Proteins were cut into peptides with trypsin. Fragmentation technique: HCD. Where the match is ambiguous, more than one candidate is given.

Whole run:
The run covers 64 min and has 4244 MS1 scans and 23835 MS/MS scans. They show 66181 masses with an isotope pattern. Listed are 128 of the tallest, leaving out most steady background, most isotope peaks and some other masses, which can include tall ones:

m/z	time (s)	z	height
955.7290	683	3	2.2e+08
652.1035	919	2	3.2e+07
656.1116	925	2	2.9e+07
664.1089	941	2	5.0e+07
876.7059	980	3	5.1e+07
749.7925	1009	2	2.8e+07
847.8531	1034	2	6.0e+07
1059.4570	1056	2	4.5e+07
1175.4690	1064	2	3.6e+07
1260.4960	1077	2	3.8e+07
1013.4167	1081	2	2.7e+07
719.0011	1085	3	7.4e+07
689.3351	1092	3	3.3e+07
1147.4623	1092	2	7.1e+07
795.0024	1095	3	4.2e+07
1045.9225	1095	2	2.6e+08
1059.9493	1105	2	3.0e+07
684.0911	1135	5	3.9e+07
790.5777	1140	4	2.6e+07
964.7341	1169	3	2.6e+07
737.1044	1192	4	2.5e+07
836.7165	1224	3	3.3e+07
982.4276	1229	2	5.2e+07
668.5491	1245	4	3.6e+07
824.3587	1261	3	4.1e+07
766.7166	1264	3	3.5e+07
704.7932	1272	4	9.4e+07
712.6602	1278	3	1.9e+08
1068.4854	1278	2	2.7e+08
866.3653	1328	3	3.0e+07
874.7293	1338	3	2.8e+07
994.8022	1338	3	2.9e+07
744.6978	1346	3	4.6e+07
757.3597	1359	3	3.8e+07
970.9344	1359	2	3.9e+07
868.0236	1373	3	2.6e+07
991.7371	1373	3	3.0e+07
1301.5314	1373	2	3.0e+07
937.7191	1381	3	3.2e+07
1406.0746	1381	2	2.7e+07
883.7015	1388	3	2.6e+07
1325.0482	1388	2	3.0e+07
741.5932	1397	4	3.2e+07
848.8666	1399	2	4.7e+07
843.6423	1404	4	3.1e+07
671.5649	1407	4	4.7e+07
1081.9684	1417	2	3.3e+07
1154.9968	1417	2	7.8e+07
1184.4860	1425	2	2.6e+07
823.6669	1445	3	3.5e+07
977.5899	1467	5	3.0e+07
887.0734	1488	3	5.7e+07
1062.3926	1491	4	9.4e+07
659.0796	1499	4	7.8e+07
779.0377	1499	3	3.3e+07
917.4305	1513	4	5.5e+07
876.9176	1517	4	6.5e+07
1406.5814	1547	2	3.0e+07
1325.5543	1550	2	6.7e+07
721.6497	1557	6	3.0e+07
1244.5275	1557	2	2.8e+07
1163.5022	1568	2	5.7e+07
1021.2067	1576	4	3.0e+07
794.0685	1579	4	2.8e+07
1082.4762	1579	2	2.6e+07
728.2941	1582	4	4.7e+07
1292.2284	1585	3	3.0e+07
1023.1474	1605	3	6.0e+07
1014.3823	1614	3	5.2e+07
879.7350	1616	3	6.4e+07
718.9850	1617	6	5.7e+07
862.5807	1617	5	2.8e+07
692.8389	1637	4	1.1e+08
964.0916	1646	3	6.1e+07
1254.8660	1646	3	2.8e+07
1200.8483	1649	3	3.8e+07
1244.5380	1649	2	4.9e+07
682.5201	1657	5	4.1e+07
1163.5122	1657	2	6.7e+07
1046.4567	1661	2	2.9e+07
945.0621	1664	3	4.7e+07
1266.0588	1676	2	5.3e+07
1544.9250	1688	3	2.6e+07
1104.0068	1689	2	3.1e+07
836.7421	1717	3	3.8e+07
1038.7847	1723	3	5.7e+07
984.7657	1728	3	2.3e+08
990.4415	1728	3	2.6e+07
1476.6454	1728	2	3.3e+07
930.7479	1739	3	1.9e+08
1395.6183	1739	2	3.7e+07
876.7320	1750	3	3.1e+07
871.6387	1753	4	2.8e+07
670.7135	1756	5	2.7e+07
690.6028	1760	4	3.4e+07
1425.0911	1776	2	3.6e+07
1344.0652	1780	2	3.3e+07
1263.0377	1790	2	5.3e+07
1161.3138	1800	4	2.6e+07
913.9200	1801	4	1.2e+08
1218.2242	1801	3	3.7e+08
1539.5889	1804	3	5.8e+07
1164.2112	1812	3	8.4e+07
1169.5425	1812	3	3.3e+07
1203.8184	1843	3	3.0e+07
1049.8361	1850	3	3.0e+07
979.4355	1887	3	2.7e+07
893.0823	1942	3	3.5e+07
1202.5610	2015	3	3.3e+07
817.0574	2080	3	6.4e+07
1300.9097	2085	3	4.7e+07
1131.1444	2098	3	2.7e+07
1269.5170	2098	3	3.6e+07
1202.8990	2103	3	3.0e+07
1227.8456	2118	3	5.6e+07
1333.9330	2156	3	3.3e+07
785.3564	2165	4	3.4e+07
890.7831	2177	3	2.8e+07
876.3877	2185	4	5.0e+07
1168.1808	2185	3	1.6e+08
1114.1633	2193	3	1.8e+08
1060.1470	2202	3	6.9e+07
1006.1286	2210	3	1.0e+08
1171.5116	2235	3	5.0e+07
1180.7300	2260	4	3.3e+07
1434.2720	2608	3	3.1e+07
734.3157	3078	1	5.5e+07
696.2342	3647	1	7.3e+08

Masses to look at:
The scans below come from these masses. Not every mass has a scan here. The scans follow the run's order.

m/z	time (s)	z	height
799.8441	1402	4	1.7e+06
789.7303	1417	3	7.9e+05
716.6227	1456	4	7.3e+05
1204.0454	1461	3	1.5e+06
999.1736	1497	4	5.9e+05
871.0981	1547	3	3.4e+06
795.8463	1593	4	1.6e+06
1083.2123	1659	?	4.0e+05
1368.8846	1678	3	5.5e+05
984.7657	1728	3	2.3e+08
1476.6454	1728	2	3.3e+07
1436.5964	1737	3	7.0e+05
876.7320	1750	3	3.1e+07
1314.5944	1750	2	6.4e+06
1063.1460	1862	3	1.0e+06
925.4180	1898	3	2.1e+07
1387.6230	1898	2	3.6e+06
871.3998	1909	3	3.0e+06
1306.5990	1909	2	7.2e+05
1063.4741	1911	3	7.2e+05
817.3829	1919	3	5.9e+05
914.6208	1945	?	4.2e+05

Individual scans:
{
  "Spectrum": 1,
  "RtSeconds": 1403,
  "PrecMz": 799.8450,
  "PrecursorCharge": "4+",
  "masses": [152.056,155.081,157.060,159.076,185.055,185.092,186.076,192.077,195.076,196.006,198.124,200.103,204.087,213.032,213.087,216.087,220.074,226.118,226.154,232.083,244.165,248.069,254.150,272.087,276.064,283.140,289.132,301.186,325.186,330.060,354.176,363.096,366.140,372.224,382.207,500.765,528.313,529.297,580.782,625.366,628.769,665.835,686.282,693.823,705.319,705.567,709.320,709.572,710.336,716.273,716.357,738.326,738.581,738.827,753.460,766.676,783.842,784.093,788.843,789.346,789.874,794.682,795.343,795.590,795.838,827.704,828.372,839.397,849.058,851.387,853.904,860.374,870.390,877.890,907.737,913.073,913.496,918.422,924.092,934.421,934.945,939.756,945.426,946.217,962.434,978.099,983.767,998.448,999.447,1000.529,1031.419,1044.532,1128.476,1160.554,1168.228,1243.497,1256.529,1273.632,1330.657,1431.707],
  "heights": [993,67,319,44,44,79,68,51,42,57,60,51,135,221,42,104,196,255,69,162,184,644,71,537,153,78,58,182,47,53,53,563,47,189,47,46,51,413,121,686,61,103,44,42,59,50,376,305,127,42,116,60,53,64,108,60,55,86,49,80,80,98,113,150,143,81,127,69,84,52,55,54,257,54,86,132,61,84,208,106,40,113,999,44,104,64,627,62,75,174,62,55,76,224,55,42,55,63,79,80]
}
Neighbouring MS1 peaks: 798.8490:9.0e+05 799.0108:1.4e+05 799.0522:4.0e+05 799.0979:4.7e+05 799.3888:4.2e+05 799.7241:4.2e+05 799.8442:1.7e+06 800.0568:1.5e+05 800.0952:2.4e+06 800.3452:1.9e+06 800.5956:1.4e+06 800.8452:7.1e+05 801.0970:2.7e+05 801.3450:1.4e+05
Match: SC[+57.0215]DPQGAVRDDC[+57.0215]EQM[+15.9949]TGLC[+57.0215]SC[+57.0215]KPGVAGPK
How sure: 0.99
What each peak is: 244.165: y2; 301.186: y3; 372.224: y4; 528.313: y6; 625.366: y7; 753.460: y8; 913.496: y9; 1000.529: y10; 500.765: y10++; 1160.554: y11; 580.782: y11++; 1273.632: y12; 1330.657: y13; 665.835: y13++; 1431.707: y14; 716.357: y14++; 789.874: y15++; 853.904: y16++; 918.422: y17++; 998.448: y18++; 794.682: y21+++; 827.704: y22+++; 851.387: y23+++; 870.390: y24+++; 913.073: y25+++; 945.426: y26+++; 709.320: y26++++; 983.767: y27+++; 248.069: b2; 363.096: b3; 716.273: b7; 226.154: y2-H2O; 220.074: a2; 783.842: prec-CH4SO++++; 795.343: prec-H2O++++; 795.590: prec-NH3++++; 155.081: PG internal; 159.076: TG internal; 185.092: DP-CO internal; 198.124: PQ-CO internal; 213.087: DP internal; 226.118: PQ internal; 254.150: PGV internal; 276.064: C[+57.0215]D internal; 283.140: PQG internal; 289.132: C[+57.0215]K internal; 325.186: PGVA internal; 354.176: PQGA internal; 382.207: PGVAG internal; 709.572: y26++++ iso1; 784.093: prec-CH4SO++++ iso1; 795.838: prec-NH3++++ iso1

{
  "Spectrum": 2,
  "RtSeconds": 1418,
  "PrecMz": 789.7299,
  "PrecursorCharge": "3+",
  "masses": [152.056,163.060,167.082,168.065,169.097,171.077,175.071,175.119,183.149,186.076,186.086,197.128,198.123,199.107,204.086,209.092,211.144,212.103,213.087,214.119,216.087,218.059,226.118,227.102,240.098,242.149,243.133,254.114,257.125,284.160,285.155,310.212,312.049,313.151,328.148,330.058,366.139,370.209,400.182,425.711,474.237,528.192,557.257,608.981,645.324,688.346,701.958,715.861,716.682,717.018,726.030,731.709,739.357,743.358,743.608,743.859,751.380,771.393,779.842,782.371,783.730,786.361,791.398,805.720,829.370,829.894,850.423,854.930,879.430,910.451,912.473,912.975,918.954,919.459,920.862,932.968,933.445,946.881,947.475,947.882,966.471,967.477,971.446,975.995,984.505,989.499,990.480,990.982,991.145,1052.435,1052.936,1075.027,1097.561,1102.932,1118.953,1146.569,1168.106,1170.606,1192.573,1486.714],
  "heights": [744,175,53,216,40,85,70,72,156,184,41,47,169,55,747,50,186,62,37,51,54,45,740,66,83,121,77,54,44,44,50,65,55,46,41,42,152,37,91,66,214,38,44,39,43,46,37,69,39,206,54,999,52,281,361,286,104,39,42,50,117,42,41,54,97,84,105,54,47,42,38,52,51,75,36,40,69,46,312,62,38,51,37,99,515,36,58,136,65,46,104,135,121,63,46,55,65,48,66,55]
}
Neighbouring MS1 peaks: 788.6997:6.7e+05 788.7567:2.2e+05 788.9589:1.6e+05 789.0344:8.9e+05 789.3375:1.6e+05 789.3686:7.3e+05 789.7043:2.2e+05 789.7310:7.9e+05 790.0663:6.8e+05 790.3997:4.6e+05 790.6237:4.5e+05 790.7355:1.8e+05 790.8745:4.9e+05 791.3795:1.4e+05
Match: SSPQPLVATPSQHHQQQQQQI
How sure: 0.80
What each peak is: 1486.714: y12; 743.859: y12++; 829.894: y14++; 879.430: y15++; 984.505: y17++; 731.709: y19+++; 175.071: b2; 400.182: b4; 990.480: b18++; 242.149: y2-H2O; 243.133: y2-NH3; 370.209: y3-H2O; 975.995: y17-NH3++; 254.114: b3-H2O; 783.730: prec-H2O+++

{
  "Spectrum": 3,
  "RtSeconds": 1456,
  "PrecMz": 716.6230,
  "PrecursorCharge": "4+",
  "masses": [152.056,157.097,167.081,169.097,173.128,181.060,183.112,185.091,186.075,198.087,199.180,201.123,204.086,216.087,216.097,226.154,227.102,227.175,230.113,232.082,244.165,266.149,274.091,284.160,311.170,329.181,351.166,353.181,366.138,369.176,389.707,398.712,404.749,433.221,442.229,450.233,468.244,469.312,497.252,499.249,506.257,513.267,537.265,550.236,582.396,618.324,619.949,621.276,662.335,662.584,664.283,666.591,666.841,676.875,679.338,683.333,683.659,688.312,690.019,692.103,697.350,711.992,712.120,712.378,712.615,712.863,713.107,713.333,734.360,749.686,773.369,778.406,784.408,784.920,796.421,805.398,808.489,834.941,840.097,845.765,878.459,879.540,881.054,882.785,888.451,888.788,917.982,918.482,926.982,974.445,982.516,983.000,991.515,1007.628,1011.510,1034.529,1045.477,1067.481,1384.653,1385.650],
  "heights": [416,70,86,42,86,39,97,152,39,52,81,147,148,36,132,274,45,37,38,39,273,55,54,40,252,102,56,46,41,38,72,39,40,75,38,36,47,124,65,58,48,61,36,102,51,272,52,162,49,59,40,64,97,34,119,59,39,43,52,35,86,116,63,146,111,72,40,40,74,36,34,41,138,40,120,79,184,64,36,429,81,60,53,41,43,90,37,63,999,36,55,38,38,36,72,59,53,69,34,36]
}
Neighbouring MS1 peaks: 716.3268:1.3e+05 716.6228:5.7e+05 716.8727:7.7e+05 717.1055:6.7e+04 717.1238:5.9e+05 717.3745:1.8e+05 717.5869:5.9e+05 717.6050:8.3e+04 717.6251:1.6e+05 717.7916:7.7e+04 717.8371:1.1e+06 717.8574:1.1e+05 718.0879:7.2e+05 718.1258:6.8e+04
Match: VTQPSPSVSQPSTSQSEEKAPELPKPK
How sure: 0.99
What each peak is: 244.165: y2; 469.312: y4; 582.396: y5; 808.489: y7; 404.749: y7++; 1007.628: y9; 676.875: y12++; 784.408: y14++; 834.941: y15++; 878.459: y16++; 926.982: y17++; 618.324: y17+++; 1034.529: y19++; 690.019: y19+++; 845.765: y24+++; 888.451: y25+++; 666.591: y25++++; 201.123: b2; 329.181: b3; 513.267: b5; 697.350: b7; 796.421: b8; 1011.510: b10; 226.154: y2-H2O; 917.982: y17-H2O++; 183.112: b2-H2O; 311.170: b3-H2O; 679.338: b7-H2O; 778.406: b8-H2O; 173.128: a2; 712.120: prec-H2O++++; 157.097: PS-CO internal; 167.081: PS-H2O internal; 169.097: AP internal; 185.091: PS internal; 198.087: SQ-H2O internal; 216.097: SQ internal; 227.102: PE internal; 230.113: TQ internal; 266.149: PSV-H2O internal; 284.160: PSV internal; 369.176: PSPS internal; 468.244: PSPSV internal; 499.249: PSVSQ internal; 666.841: y25++++ iso1; 888.788: y25+++ iso1; 918.482: y17-H2O++ iso1

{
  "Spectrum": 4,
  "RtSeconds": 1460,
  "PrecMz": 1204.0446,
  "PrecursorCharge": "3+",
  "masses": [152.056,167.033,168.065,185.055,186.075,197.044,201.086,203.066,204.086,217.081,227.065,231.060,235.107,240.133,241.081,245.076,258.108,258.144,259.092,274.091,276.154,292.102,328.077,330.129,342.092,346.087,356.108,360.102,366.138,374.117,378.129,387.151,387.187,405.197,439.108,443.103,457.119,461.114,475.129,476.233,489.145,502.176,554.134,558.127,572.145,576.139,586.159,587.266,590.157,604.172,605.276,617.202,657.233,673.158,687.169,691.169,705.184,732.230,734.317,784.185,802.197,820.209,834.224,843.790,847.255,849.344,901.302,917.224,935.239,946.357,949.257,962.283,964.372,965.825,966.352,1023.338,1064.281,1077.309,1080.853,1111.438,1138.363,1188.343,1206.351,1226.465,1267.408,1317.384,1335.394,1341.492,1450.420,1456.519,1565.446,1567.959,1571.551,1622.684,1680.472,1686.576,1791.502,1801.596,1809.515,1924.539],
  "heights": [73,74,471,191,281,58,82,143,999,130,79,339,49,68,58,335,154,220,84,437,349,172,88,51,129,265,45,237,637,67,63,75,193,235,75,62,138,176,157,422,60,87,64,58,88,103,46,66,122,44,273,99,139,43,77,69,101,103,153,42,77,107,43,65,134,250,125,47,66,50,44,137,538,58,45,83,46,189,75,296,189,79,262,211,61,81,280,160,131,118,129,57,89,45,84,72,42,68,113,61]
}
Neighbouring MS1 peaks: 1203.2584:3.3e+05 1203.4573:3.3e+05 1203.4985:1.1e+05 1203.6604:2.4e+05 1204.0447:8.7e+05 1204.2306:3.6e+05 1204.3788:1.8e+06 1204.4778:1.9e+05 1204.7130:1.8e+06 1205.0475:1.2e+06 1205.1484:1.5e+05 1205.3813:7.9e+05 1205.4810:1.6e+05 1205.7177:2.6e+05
Match: AADEDDDDDDEEDDDEDDDDDDFDDEEAEEK
How sure: 0.99
What each peak is: 276.154: y2; 405.197: y3; 476.233: y4; 605.276: y5; 734.317: y6; 849.344: y7; 964.372: y8; 1111.438: y9; 1226.465: y10; 1341.492: y11; 1456.519: y12; 1571.551: y13; 1686.576: y14; 843.790: y14++; 1801.596: y15; 901.302: y15++; 965.825: y16++; 1023.338: y17++; 1080.853: y18++; 1138.363: y19++; 1267.408: y21++; 258.108: b3; 387.151: b4; 502.176: b5; 617.202: b6; 732.230: b7; 847.255: b8; 962.283: b9; 1077.309: b10; 1206.351: b11; 1335.394: b12; 1450.420: b13; 1565.446: b14; 1680.472: b15; 1809.515: b16; 1924.539: b17; 258.144: y2-H2O; 387.187: y3-H2O; 587.266: y5-H2O; 946.357: y8-H2O; 1188.343: b11-H2O; 1317.384: b12-H2O; 1791.502: b16-H2O; 201.086: EA internal; 203.066: DD-CO internal; 217.081: DE-CO internal; 227.065: DE-H2O internal; 231.060: DD internal; 241.081: EE-H2O internal; 245.076: DE internal; 259.092: EE internal; 330.129: EEA internal; 342.092: DED-H2O internal; 346.087: DDD internal; 356.108: DEE-H2O internal; 360.102: DED internal; 374.117: DEE internal; 378.129: DDF internal; 461.114: DDDD internal; 475.129: DEDD internal; 489.145: DDEE internal

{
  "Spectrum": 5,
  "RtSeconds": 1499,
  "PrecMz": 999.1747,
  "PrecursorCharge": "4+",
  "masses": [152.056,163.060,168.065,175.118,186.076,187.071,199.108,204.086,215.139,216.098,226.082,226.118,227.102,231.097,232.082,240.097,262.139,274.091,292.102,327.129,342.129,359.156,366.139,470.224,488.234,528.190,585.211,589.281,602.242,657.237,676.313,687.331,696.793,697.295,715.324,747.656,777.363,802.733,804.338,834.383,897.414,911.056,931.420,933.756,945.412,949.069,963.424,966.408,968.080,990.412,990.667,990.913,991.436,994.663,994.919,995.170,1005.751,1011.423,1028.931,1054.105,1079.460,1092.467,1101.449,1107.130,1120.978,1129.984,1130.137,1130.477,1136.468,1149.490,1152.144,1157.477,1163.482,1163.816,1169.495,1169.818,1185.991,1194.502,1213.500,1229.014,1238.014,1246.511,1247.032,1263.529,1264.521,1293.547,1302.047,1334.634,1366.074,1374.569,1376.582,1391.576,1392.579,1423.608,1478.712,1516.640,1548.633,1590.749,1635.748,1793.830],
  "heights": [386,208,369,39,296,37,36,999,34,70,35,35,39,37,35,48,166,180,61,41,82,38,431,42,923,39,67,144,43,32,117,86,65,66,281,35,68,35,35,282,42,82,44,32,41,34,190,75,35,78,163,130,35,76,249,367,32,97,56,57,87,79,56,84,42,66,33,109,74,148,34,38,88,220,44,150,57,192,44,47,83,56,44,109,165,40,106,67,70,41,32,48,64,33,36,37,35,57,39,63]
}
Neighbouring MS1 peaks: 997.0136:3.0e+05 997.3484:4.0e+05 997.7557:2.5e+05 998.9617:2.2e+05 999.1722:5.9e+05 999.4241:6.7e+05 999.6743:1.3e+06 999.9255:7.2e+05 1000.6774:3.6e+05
Match: KDDENIPM[+15.9949]ETEETHLEETTESQQNGEEGTSTPEDK
How sure: 0.99
What each peak is: 262.139: y2; 488.234: y4; 589.281: y5; 676.313: y6; 777.363: y7; 834.383: y8; 963.424: y9; 1092.467: y10; 1149.490: y11; 1263.529: y12; 1391.576: y13; 359.156: b3; 602.242: b5; 715.324: b6; 1548.633: b13; 1028.931: b17++; 1079.460: b18++; 1129.984: b19++; 1194.502: b20++; 1238.014: b21++; 1302.047: b22++; 1366.074: b23++; 911.056: b23+++; 949.069: b24+++; 968.080: b25+++; 1054.105: b27+++; 1169.495: b31+++; 470.224: y4-H2O; 945.412: y9-H2O; 1246.511: y12-NH3; 1374.569: y13-NH3; 226.118: b2-H2O; 227.102: b2-NH3; 342.129: b3-NH3; 585.211: b5-NH3; 1120.978: b19-H2O++; 1185.991: b20-NH3++; 1229.014: b21-H2O++; 1293.547: b22-NH3++; 687.331: a6; 994.663: prec-H2O++++; 994.919: prec-NH3++++; 187.071: GE internal; 199.108: TP internal; 216.098: SQ internal; 231.097: ET internal; 995.170: prec-NH3++++ iso1; 1130.477: b19++ iso1; 1392.579: y13 iso1

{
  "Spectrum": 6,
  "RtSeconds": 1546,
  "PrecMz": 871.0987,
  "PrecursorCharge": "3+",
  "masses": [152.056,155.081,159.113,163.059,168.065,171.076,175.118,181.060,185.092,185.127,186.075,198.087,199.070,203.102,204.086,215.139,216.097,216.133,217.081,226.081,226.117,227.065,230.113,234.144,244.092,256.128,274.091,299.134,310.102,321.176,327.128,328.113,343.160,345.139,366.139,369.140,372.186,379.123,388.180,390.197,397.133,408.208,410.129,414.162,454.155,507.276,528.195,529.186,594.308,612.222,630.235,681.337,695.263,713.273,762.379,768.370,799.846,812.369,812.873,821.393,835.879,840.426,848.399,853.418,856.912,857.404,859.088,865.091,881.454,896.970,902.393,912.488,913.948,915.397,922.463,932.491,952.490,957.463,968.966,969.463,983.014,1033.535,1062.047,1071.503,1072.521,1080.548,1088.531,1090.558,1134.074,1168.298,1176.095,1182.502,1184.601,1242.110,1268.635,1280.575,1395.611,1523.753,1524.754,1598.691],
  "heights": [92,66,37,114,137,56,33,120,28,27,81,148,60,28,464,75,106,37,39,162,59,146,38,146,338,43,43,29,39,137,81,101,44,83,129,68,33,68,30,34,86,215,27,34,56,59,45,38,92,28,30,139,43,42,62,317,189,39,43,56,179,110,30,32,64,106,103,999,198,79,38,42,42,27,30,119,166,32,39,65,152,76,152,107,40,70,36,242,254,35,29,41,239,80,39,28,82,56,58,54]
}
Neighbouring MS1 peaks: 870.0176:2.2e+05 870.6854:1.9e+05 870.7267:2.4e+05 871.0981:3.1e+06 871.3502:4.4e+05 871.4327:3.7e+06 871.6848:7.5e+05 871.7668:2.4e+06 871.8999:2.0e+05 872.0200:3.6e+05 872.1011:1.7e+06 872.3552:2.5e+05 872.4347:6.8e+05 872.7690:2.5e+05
Match: QDTSGGTTALRPSASTQALSSSVSSSK
How sure: 0.99
What each peak is: 234.144: y2; 321.176: y3; 408.208: y4; 507.276: y5; 594.308: y6; 681.337: y7; 768.370: y8; 881.454: y9; 952.490: y10; 1080.548: y11; 1268.635: y13; 1523.753: y16; 762.379: y16++; 840.426: y17++; 896.970: y18++; 932.491: y19++; 983.014: y20++; 1033.535: y21++; 1062.047: y22++; 1090.558: y23++; 1134.074: y24++; 1184.601: y25++; 1242.110: y26++; 244.092: b2; 345.139: b3; 1088.531: b11; 922.463: b19++; 216.133: y2-H2O; 390.197: y4-H2O; 226.081: b2-H2O; 227.065: b2-NH3; 327.128: b3-H2O; 328.113: b3-NH3; 414.162: b4-H2O; 529.186: b6-NH3; 630.235: b7-NH3; 915.397: b10-NH3; 1071.503: b11-NH3; 821.393: b17-H2O++; 856.912: b18-H2O++; 857.404: b18-NH3++; 913.948: b19-NH3++; 957.463: b20-NH3++; 216.097: a2; 865.091: prec-H2O+++; 185.092: PS internal; 185.127: AL internal; 199.070: DT-H2O internal; 203.102: TT internal; 217.081: DT internal; 230.113: TQ internal; 256.128: PSA internal; 343.160: PSAS internal; 388.180: ASTQ internal; 1524.754: y16 iso1

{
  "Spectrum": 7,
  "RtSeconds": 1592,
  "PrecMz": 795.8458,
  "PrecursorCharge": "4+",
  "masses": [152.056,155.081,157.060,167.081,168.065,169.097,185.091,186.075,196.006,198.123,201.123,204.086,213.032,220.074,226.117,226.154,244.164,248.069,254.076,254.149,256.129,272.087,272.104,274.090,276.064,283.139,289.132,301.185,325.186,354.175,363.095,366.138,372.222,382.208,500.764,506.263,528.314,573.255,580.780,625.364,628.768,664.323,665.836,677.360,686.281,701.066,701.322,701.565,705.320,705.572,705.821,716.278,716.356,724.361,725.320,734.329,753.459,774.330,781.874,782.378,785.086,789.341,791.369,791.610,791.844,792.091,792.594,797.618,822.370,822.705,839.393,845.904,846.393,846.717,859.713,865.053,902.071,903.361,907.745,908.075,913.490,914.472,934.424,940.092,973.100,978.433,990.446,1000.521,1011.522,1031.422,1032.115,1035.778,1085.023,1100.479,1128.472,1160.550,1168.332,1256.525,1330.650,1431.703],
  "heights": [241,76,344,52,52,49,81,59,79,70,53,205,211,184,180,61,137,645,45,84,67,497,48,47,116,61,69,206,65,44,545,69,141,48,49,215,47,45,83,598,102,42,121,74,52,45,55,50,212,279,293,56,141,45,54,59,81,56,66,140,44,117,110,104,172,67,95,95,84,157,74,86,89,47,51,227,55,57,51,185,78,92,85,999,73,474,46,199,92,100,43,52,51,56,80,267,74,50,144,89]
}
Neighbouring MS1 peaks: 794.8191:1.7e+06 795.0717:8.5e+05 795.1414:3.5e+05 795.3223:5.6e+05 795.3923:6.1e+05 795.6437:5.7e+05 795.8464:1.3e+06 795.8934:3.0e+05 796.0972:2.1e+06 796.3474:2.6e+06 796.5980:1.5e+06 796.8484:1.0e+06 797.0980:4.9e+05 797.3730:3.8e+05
Relative to scan 1, this peptide measures about 16.00 Da lighter. Shared peaks include that scan's y10, y10++, y11, y11++, y13, y13++, y14 and y14++. Moved by the same mass, divided by the ion's charge: scan 1's y15++ to 781.874, y16++ to 845.904, y18++ to 990.446, y21+++ to 789.341, y22+++ to 822.370.
Match: SC[+57.0215]DPQGAVRDDC[+57.0215]EQMTGLC[+57.0215]SC[+57.0215]KPGVAGPK
How sure: 0.99
What each peak is: 244.164: y2; 301.185: y3; 372.222: y4; 528.314: y6; 625.364: y7; 753.459: y8; 913.490: y9; 1000.521: y10; 500.764: y10++; 1160.550: y11; 580.780: y11++; 1330.650: y13; 665.836: y13++; 1431.703: y14; 716.356: y14++; 781.874: y15++; 845.904: y16++; 990.446: y18++; 789.341: y21+++; 822.370: y22+++; 865.053: y24+++; 907.745: y25+++; 940.092: y26+++; 705.320: y26++++; 978.433: y27+++; 248.069: b2; 363.095: b3; 226.154: y2-H2O; 220.074: a2; 155.081: PG internal; 198.123: PQ-CO internal; 226.117: PQ internal; 254.149: PGV internal; 276.064: C[+57.0215]D internal; 283.139: PQG internal; 289.132: C[+57.0215]K internal; 325.186: PGVA internal; 354.175: PQGA internal; 382.208: PGVAG internal; 705.572: y26++++ iso1; 705.821: y26++++ iso2; 822.705: y22+++ iso1

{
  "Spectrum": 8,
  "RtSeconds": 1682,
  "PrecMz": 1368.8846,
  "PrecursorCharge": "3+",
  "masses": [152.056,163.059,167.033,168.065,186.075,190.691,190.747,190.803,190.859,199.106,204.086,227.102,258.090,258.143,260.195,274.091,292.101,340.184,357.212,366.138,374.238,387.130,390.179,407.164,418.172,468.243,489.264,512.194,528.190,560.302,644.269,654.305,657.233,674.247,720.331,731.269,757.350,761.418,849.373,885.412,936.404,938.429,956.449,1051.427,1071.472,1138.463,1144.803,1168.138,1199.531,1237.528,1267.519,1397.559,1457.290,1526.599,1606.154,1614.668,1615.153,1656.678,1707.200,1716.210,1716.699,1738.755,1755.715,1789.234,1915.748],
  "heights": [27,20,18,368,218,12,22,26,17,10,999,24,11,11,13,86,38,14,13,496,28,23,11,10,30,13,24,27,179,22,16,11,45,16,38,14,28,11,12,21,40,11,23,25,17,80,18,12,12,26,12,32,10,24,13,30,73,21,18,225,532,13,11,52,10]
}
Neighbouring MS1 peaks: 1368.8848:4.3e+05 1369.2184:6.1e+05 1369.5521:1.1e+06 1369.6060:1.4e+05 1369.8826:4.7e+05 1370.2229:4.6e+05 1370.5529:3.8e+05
Match: TGVC[+57.0215]PELQADQNC[+57.0215]TQEC[+57.0215]VSDSEC[+57.0215]ADNLK plus an N-glycan near 876 Da; its composition is open
How sure: 0.90
What each peak is: 260.195: y2; 374.238: y3; 489.264: y4; 560.302: y5; 720.331: y6; 849.373: y7; 936.404: y8; 1051.427: y9; 1138.463: y10; 1237.528: y11; 1397.559: y12; 1526.599: y13; 1755.715: y15; 1915.748: y16; 258.143: b3; 418.172: b4; 644.269: b6; 757.350: b7; 885.412: b8; 956.449: b9; 1071.472: b10; 1199.531: b11; 357.212: y3-NH3; 938.429: b9-H2O; 390.179: a4; 168.065: oxonium HexNAc-2H2O; 186.075: oxonium HexNAc-H2O; 204.086: oxonium HexNAc; 366.138: oxonium HexHexNAc; 512.194: oxonium HexHexNAcFuc; 528.190: oxonium Hex2HexNAc; 1614.668: Y0++; 1789.234: Y1+Fuc++; 199.106: PE-CO internal; 227.102: PE internal; 258.090: C[+57.0215]P internal; 340.184: PEL internal; 387.130: C[+57.0215]PE internal; 468.243: PELQ internal; 654.305: PELQAD internal

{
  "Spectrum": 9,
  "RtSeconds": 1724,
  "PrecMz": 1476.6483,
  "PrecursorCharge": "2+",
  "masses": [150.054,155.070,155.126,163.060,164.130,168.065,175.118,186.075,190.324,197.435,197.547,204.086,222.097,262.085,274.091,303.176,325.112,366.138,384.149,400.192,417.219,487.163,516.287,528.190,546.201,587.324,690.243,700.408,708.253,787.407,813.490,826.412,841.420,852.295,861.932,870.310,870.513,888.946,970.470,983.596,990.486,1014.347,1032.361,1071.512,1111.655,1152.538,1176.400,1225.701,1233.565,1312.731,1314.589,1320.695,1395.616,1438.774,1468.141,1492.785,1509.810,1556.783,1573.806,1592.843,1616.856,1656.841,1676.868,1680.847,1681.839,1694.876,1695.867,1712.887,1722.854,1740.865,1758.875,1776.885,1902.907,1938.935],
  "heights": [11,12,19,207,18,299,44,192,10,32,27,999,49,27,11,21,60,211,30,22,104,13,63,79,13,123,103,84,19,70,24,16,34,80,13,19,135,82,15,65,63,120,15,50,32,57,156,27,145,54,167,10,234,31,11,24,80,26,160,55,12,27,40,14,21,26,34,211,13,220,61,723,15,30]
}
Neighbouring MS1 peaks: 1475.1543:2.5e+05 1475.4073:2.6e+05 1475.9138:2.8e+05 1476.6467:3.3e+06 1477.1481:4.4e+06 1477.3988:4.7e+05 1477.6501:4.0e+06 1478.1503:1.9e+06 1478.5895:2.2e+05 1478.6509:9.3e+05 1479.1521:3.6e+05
Match: N[+1378.4757]M[+15.9949]SNQLGLLAVNQR
How sure: 0.90
What each peak is: 175.118: y1; 303.176: y2; 417.219: y3; 516.287: y4; 587.324: y5; 700.408: y6; 813.490: y7; 870.513: y8; 983.596: y9; 1111.655: y10; 1225.701: y11; 1312.731: y12; 262.085: b2; 400.192: y3-NH3; 970.470: b9-NH3; 168.065: oxonium HexNAc-2H2O; 186.075: oxonium HexNAc-H2O; 204.086: oxonium HexNAc; 366.138: oxonium HexHexNAc; 528.190: oxonium Hex2HexNAc; 787.407: Y0++; 888.946: Y1++; 990.486: Y2++; 1071.512: Y3++; 1152.538: Y4++; 1233.565: Y5++; 1573.806: Y0; 1776.885: Y1

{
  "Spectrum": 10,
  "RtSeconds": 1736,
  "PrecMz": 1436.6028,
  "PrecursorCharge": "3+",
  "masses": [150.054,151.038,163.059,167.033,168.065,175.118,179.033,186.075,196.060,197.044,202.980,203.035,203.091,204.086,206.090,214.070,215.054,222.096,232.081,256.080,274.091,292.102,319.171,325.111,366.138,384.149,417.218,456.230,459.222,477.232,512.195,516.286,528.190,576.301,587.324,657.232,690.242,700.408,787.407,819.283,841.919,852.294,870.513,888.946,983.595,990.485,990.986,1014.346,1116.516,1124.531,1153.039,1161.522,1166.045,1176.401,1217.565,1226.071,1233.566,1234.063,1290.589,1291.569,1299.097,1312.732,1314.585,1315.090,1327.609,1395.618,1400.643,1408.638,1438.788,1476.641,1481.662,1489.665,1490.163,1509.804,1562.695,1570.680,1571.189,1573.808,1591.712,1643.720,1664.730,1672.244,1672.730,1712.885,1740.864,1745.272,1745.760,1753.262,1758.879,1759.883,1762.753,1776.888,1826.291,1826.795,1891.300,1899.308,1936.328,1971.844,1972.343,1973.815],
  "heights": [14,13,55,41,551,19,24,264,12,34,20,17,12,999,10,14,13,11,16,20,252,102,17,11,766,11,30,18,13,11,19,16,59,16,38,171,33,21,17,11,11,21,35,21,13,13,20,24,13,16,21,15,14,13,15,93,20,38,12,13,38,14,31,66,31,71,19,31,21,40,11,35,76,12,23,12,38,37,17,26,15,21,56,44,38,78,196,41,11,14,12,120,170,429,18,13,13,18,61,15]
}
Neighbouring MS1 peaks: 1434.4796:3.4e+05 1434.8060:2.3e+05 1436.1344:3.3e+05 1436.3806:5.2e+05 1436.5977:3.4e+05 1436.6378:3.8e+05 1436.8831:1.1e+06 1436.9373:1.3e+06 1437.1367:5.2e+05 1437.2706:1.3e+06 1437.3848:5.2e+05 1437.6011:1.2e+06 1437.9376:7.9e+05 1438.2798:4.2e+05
Match: NM[+15.9949]SNQLGLLAVNQR with an N-glycan of about 2733 Da, composition not settled, taking the precursor as the M+1 isotope peak
How sure: 0.90
What each peak is: 175.118: y1; 417.218: y3; 516.286: y4; 587.324: y5; 700.408: y6; 870.513: y8; 983.595: y9; 1312.732: y12; 168.065: oxonium HexNAc-2H2O; 186.075: oxonium HexNAc-H2O; 204.086: oxonium HexNAc; 274.091: oxonium NeuAc-H2O; 292.102: oxonium NeuAc; 366.138: oxonium HexHexNAc; 512.195: oxonium HexHexNAcFuc; 528.190: oxonium Hex2HexNAc; 657.232: oxonium HexHexNAcNeuAc; 787.407: Y0++; 888.946: Y1++; 990.485: Y2++; 1233.566: Y5++; 1573.808: Y0; 1776.888: Y1; 990.986: Y2++ iso1; 1234.063: Y5++ iso1

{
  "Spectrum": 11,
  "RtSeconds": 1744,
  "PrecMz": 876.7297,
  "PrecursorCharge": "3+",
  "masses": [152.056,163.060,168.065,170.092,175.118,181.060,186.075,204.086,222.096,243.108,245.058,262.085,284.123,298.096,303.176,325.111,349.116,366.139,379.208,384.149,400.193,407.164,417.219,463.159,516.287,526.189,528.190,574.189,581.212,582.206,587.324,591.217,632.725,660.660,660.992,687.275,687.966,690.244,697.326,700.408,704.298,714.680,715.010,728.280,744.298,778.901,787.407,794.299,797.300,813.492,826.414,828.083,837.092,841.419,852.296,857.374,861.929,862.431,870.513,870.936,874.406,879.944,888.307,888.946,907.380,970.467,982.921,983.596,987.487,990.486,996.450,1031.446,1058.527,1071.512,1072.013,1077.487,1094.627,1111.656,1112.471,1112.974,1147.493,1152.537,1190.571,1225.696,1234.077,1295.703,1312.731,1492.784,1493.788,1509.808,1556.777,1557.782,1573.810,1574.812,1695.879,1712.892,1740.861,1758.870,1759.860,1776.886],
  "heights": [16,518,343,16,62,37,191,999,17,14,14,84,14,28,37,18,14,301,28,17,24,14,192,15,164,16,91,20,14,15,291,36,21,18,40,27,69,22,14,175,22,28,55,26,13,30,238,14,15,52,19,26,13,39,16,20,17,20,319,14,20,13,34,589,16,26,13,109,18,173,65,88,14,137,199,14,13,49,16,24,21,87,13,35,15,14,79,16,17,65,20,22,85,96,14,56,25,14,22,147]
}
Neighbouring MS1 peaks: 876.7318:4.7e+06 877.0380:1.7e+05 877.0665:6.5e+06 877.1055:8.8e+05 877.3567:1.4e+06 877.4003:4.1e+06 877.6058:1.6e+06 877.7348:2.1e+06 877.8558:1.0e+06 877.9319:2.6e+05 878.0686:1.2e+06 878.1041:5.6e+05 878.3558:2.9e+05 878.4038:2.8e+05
Match: N[+1054.3700]M[+15.9949]SNQLGLLAVNQR
How sure: 0.90
What each peak is: 175.118: y1; 303.176: y2; 417.219: y3; 516.287: y4; 587.324: y5; 700.408: y6; 813.492: y7; 870.513: y8; 983.596: y9; 1111.656: y10; 1225.696: y11; 1312.731: y12; 262.085: b2; 349.116: b3; 463.159: b4; 591.217: b5; 704.298: b6; 874.406: b8; 987.487: b9; 1058.527: b10; 400.193: y3-NH3; 1094.627: y10-NH3; 1295.703: y12-NH3; 245.058: b2-NH3; 574.189: b5-NH3; 687.275: b6-NH3; 697.326: b7-CH4SO; 744.298: b7-NH3; 857.374: b8-NH3; 970.467: b9-NH3; 168.065: oxonium HexNAc-2H2O; 186.075: oxonium HexNAc-H2O; 204.086: oxonium HexNAc; 366.139: oxonium HexHexNAc; 528.190: oxonium Hex2HexNAc; 660.660: Y2+++; 714.680: Y3+++; 787.407: Y0++; 888.946: Y1++; 990.486: Y2++; 1071.512: Y3++; 1152.537: Y4++; 1573.810: Y0; 1776.886: Y1; 243.108: NQ internal; 660.992: Y2+++ iso1; 715.010: Y3+++ iso1; 1072.013: Y3++ iso1; 1574.812: Y0 iso1

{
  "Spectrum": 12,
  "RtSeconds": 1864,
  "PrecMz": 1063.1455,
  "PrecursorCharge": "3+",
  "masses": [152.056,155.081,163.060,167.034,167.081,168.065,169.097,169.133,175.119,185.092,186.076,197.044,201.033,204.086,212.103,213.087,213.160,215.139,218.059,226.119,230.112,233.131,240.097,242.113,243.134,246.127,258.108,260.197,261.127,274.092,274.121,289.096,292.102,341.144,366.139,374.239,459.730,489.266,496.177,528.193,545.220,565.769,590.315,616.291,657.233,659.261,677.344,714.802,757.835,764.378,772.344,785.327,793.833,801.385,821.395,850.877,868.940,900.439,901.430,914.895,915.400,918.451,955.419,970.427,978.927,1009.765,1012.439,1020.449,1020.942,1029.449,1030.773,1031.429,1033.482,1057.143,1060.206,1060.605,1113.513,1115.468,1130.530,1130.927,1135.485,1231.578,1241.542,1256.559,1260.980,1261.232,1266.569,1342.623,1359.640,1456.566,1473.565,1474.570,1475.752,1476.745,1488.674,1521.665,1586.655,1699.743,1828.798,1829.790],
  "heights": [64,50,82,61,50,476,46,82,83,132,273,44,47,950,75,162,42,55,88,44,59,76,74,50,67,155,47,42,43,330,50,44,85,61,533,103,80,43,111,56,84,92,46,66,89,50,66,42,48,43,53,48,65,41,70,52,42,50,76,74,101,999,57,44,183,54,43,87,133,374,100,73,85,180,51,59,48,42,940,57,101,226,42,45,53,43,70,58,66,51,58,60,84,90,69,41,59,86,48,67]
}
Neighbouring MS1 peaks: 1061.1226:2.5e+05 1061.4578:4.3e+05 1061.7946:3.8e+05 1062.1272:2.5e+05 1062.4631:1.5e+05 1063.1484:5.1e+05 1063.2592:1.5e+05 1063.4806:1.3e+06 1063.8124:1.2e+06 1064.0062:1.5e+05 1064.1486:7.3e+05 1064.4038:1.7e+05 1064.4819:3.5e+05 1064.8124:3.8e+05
Match: GC[+57.0215]QTNNGFVHNEDILEQTPDPGSSTDNLK
How sure: 0.99
What each peak is: 260.197: y2; 374.239: y3; 489.266: y4; 590.315: y5; 677.344: y6; 764.378: y7; 821.395: y8; 918.451: y9; 459.730: y9++; 1033.482: y10; 1130.530: y11; 565.769: y11++; 1231.578: y12; 616.291: y12++; 1359.640: y13; 1488.674: y14; 801.385: y15++; 218.059: b2; 1115.468: b10; 1473.565: b13; 1586.655: b14; 793.833: b14++; 1699.743: b15; 1828.798: b16; 914.895: b16++; 978.927: b17++; 1029.449: b18++; 1135.485: b20++; 900.439: y9-H2O; 901.430: y9-NH3; 1113.513: y11-NH3; 1342.623: y13-NH3; 657.233: b6-H2O; 1456.566: b13-NH3; 785.327: b14-NH3++; 1020.449: b18-H2O++; 1020.942: b18-NH3++; 1057.143: prec-H2O+++; 155.081: PG internal; 185.092: PD-CO internal; 212.103: QT-H2O internal; 213.087: PD internal; 215.139: LE-CO internal; 230.112: QT internal; 240.097: EQ-H2O internal; 242.113: PGS internal; 243.134: LE internal; 258.108: EQ internal; 289.096: C[+57.0215]Q internal; 496.177: HNED internal; 545.220: PGSSTD internal; 915.400: b16++ iso1; 1474.570: b13 iso1; 1829.790: b16 iso1

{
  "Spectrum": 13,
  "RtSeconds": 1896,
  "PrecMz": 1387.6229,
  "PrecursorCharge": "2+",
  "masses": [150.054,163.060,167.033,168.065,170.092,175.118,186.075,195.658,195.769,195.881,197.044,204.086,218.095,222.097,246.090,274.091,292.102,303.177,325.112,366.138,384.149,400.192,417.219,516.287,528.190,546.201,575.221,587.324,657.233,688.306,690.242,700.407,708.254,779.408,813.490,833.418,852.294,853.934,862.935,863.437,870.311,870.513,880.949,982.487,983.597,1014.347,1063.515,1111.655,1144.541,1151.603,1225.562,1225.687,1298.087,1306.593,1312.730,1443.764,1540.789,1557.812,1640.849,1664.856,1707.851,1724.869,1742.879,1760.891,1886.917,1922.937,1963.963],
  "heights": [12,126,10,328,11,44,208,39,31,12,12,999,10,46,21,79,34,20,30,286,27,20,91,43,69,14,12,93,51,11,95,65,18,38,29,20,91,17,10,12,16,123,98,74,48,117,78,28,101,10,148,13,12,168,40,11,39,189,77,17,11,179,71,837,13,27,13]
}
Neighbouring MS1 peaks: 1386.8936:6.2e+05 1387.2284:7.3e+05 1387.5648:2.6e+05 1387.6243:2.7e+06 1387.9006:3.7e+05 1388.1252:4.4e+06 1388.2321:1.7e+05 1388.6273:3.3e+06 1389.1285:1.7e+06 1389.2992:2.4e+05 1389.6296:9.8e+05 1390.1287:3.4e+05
Match: NMSNQLGLLAVNQR, glycosylated (about 1216 Da of glycan, composition uncertain)
How sure: 0.90
What each peak is: 175.118: y1; 303.177: y2; 417.219: y3; 516.287: y4; 587.324: y5; 700.407: y6; 813.490: y7; 870.513: y8; 983.597: y9; 1111.655: y10; 1225.687: y11; 1312.730: y12; 1443.764: y13; 246.090: b2; 575.221: b5; 688.306: b6; 400.192: y3-NH3; 218.095: a2; 168.065: oxonium HexNAc-2H2O; 186.075: oxonium HexNAc-H2O; 204.086: oxonium HexNAc; 366.138: oxonium HexHexNAc; 528.190: oxonium Hex2HexNAc; 779.408: Y0++; 880.949: Y1++; 982.487: Y2++; 1063.515: Y3++; 1144.541: Y4++; 1225.562: Y5++; 1557.812: Y0; 1760.891: Y1; 1963.963: Y2

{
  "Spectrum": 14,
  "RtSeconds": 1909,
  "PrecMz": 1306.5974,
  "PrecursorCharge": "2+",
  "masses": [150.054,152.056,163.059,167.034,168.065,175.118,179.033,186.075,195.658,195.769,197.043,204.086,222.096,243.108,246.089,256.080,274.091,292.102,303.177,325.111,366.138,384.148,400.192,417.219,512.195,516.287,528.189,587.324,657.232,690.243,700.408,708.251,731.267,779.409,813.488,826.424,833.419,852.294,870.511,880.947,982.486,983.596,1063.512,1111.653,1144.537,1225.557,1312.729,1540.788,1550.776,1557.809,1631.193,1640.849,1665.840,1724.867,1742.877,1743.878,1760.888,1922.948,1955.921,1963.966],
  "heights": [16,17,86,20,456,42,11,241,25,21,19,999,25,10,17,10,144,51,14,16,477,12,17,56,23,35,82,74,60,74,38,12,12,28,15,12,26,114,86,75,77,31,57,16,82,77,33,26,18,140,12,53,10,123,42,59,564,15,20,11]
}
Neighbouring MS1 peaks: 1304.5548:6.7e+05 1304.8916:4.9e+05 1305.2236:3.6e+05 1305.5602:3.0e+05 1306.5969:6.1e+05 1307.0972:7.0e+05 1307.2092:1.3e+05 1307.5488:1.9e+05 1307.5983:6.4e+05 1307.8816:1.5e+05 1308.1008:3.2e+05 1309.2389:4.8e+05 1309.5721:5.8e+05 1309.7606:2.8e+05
Match: NMSNQLGLLAVNQR carrying about 1054 Da of N-glycan of unsettled composition
How sure: 0.90
What each peak is: 175.118: y1; 303.177: y2; 417.219: y3; 516.287: y4; 587.324: y5; 700.408: y6; 813.488: y7; 870.511: y8; 983.596: y9; 1111.653: y10; 1312.729: y12; 246.089: b2; 400.192: y3-NH3; 168.065: oxonium HexNAc-2H2O; 186.075: oxonium HexNAc-H2O; 204.086: oxonium HexNAc; 366.138: oxonium HexHexNAc; 528.189: oxonium Hex2HexNAc; 779.409: Y0++; 880.947: Y1++; 982.486: Y2++; 1063.512: Y3++; 1144.537: Y4++; 1225.557: Y5++; 1557.809: Y0; 1760.888: Y1; 1963.966: Y2; 243.108: NQ internal

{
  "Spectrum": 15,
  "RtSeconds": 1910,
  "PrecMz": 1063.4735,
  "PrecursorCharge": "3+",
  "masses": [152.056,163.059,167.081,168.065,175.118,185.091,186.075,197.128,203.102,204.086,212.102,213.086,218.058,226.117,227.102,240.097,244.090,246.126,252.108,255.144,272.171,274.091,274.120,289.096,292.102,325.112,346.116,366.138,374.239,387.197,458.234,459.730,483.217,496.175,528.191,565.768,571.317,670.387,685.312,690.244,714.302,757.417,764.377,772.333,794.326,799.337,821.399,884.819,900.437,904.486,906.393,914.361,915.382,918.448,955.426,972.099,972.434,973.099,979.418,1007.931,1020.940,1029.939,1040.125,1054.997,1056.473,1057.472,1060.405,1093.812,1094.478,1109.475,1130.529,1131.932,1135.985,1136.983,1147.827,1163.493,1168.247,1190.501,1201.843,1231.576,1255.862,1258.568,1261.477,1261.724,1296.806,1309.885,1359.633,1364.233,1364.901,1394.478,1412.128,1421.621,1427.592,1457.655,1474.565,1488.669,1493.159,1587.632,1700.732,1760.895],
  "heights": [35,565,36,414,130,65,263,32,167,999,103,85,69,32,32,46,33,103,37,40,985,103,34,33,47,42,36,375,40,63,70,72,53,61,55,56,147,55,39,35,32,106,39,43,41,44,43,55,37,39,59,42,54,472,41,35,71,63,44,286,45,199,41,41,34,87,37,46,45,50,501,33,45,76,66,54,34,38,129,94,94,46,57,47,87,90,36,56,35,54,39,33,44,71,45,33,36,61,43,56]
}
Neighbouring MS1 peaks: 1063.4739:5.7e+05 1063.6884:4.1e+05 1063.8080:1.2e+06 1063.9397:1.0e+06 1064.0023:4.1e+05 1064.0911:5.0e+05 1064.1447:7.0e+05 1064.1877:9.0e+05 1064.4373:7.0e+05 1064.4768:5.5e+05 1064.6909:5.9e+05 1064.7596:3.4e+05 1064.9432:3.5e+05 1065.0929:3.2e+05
Relative to scan 12, the neutral mass is about 0.98 Da heavier. Shared peaks include that scan's y8, y9, y9++, y11, y11++, y12, y13 and y14. Moved by the same mass, divided by the ion's charge: scan 12's b13 to 1474.565, b14 to 1587.632, b14++ to 794.326, b15 to 1700.732, b16++ to 915.382.
Match: GC[+57.0215]QTNN[+0.9840]GFVHNEDILEQTPDPGSSTDNLK
How sure: 0.70
Other possibilities: GC[+57.0215]QTN[+0.9840]NGFVHNEDILEQTPDPGSSTDNLK (prob. 0.10); GC[+57.0215]QTNNGFVHN[+0.9840]EDILEQTPDPGSSTDNLK (prob. 0.10)
What each peak is, assuming the first: 374.239: y3; 764.377: y7; 821.399: y8; 918.448: y9; 459.730: y9++; 1130.529: y11; 565.768: y11++; 1231.576: y12; 1359.633: y13; 1488.669: y14; 218.058: b2; 346.116: b3; 1474.565: b13; 1587.632: b14; 794.326: b14++; 1700.732: b15; 915.382: b16++; 979.418: b17++; 1029.939: b18++; 1135.985: b20++; 900.437: y9-H2O; 906.393: b16-H2O++; 1020.940: b18-H2O++; 1057.472: prec-H2O+++; 496.175: HNED internal

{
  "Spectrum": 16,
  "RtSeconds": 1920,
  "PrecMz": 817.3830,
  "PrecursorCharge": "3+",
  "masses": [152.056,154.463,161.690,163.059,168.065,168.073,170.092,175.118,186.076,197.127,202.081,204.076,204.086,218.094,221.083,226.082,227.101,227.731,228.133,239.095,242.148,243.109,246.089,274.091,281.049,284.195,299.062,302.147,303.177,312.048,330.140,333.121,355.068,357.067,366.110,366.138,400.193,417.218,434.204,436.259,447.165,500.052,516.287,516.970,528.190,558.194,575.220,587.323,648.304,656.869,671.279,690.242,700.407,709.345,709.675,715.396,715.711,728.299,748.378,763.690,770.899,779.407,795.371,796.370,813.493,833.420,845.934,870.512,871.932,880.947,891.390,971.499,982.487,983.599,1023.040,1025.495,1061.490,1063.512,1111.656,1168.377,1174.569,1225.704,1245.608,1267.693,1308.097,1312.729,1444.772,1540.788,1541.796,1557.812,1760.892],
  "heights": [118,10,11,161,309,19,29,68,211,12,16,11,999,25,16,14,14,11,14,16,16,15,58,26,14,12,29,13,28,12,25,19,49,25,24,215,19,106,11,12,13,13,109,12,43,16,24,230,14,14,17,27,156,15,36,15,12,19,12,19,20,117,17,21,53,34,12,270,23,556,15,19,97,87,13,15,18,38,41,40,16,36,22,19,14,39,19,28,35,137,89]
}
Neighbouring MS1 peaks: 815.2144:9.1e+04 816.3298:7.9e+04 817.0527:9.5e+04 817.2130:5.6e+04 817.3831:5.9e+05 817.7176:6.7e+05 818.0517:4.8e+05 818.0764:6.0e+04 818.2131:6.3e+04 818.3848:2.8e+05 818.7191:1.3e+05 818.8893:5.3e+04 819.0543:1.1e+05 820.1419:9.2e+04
Match: N[+892.3172]MSNQLGLLAVNQR
How sure: 0.90
What each peak is: 175.118: y1; 303.177: y2; 417.218: y3; 516.287: y4; 587.323: y5; 700.407: y6; 813.493: y7; 870.512: y8; 983.599: y9; 1111.656: y10; 1225.704: y11; 1312.729: y12; 656.869: y12++; 246.089: b2; 333.121: b3; 447.165: b4; 575.220: b5; 971.499: b9; 400.193: y3-NH3; 558.194: b5-NH3; 671.279: b6-NH3; 728.299: b7-NH3; 1025.495: b10-NH3; 218.094: a2; 168.065: oxonium HexNAc-2H2O; 186.076: oxonium HexNAc-H2O; 204.086: oxonium HexNAc; 366.138: oxonium HexHexNAc; 528.190: oxonium Hex2HexNAc; 709.345: Y3+++; 779.407: Y0++; 880.947: Y1++; 982.487: Y2++; 1063.512: Y3++; 1557.812: Y0; 1760.892: Y1; 202.081: SN internal; 242.148: QL internal; 243.109: NQ internal; 284.195: LGL internal; 330.140: SNQ internal; 709.675: Y3+++ iso1

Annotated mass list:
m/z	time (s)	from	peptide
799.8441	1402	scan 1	SC[+57.0215]DPQGAVRDDC[+57.0215]EQM[+15.9949]TGLC[+57.0215]SC[+57.0215]KPGVAGPK
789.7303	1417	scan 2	SSPQPLVATPSQHHQQQQQQI (uncertain)
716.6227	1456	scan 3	VTQPSPSVSQPSTSQSEEKAPELPKPK
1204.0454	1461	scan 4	AADEDDDDDDEEDDDEDDDDDDFDDEEAEEK
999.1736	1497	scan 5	KDDENIPM[+15.9949]ETEETHLEETTESQQNGEEGTSTPEDK
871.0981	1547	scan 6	QDTSGGTTALRPSASTQALSSSVSSSK
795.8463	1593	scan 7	SC[+57.0215]DPQGAVRDDC[+57.0215]EQMTGLC[+57.0215]SC[+57.0215]KPGVAGPK
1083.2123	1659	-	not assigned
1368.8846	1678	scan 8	TGVC[+57.0215]PELQADQNC[+57.0215]TQEC[+57.0215]VSDSEC[+57.0215]ADNLK with an N-glycan of about 876 Da, composition not settled
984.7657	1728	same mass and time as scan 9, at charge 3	N[+1378.4757]M[+15.9949]SNQLGLLAVNQR
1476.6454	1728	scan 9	N[+1378.4757]M[+15.9949]SNQLGLLAVNQR
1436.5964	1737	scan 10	NM[+15.9949]SNQLGLLAVNQR carrying about 2733 Da of N-glycan of unsettled composition, taking the precursor as the M+1 isotope peak
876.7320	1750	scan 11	N[+1054.3700]M[+15.9949]SNQLGLLAVNQR
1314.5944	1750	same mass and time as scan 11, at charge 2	N[+1054.3700]M[+15.9949]SNQLGLLAVNQR
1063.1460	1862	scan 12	GC[+57.0215]QTNNGFVHNEDILEQTPDPGSSTDNLK
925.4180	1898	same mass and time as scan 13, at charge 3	NMSNQLGLLAVNQR with an N-glycan of about 1216 Da, composition not settled
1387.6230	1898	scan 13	NMSNQLGLLAVNQR, glycosylated (about 1216 Da of glycan, composition uncertain)
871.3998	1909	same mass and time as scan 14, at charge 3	NMSNQLGLLAVNQR with an N-glycan of about 1054 Da, composition not settled
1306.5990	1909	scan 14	NMSNQLGLLAVNQR plus an N-glycan near 1054 Da; its composition is open
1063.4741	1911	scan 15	GC[+57.0215]QTNN[+0.9840]GFVHNEDILEQTPDPGSSTDNLK (site uncertain)
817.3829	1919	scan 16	N[+892.3172]MSNQLGLLAVNQR
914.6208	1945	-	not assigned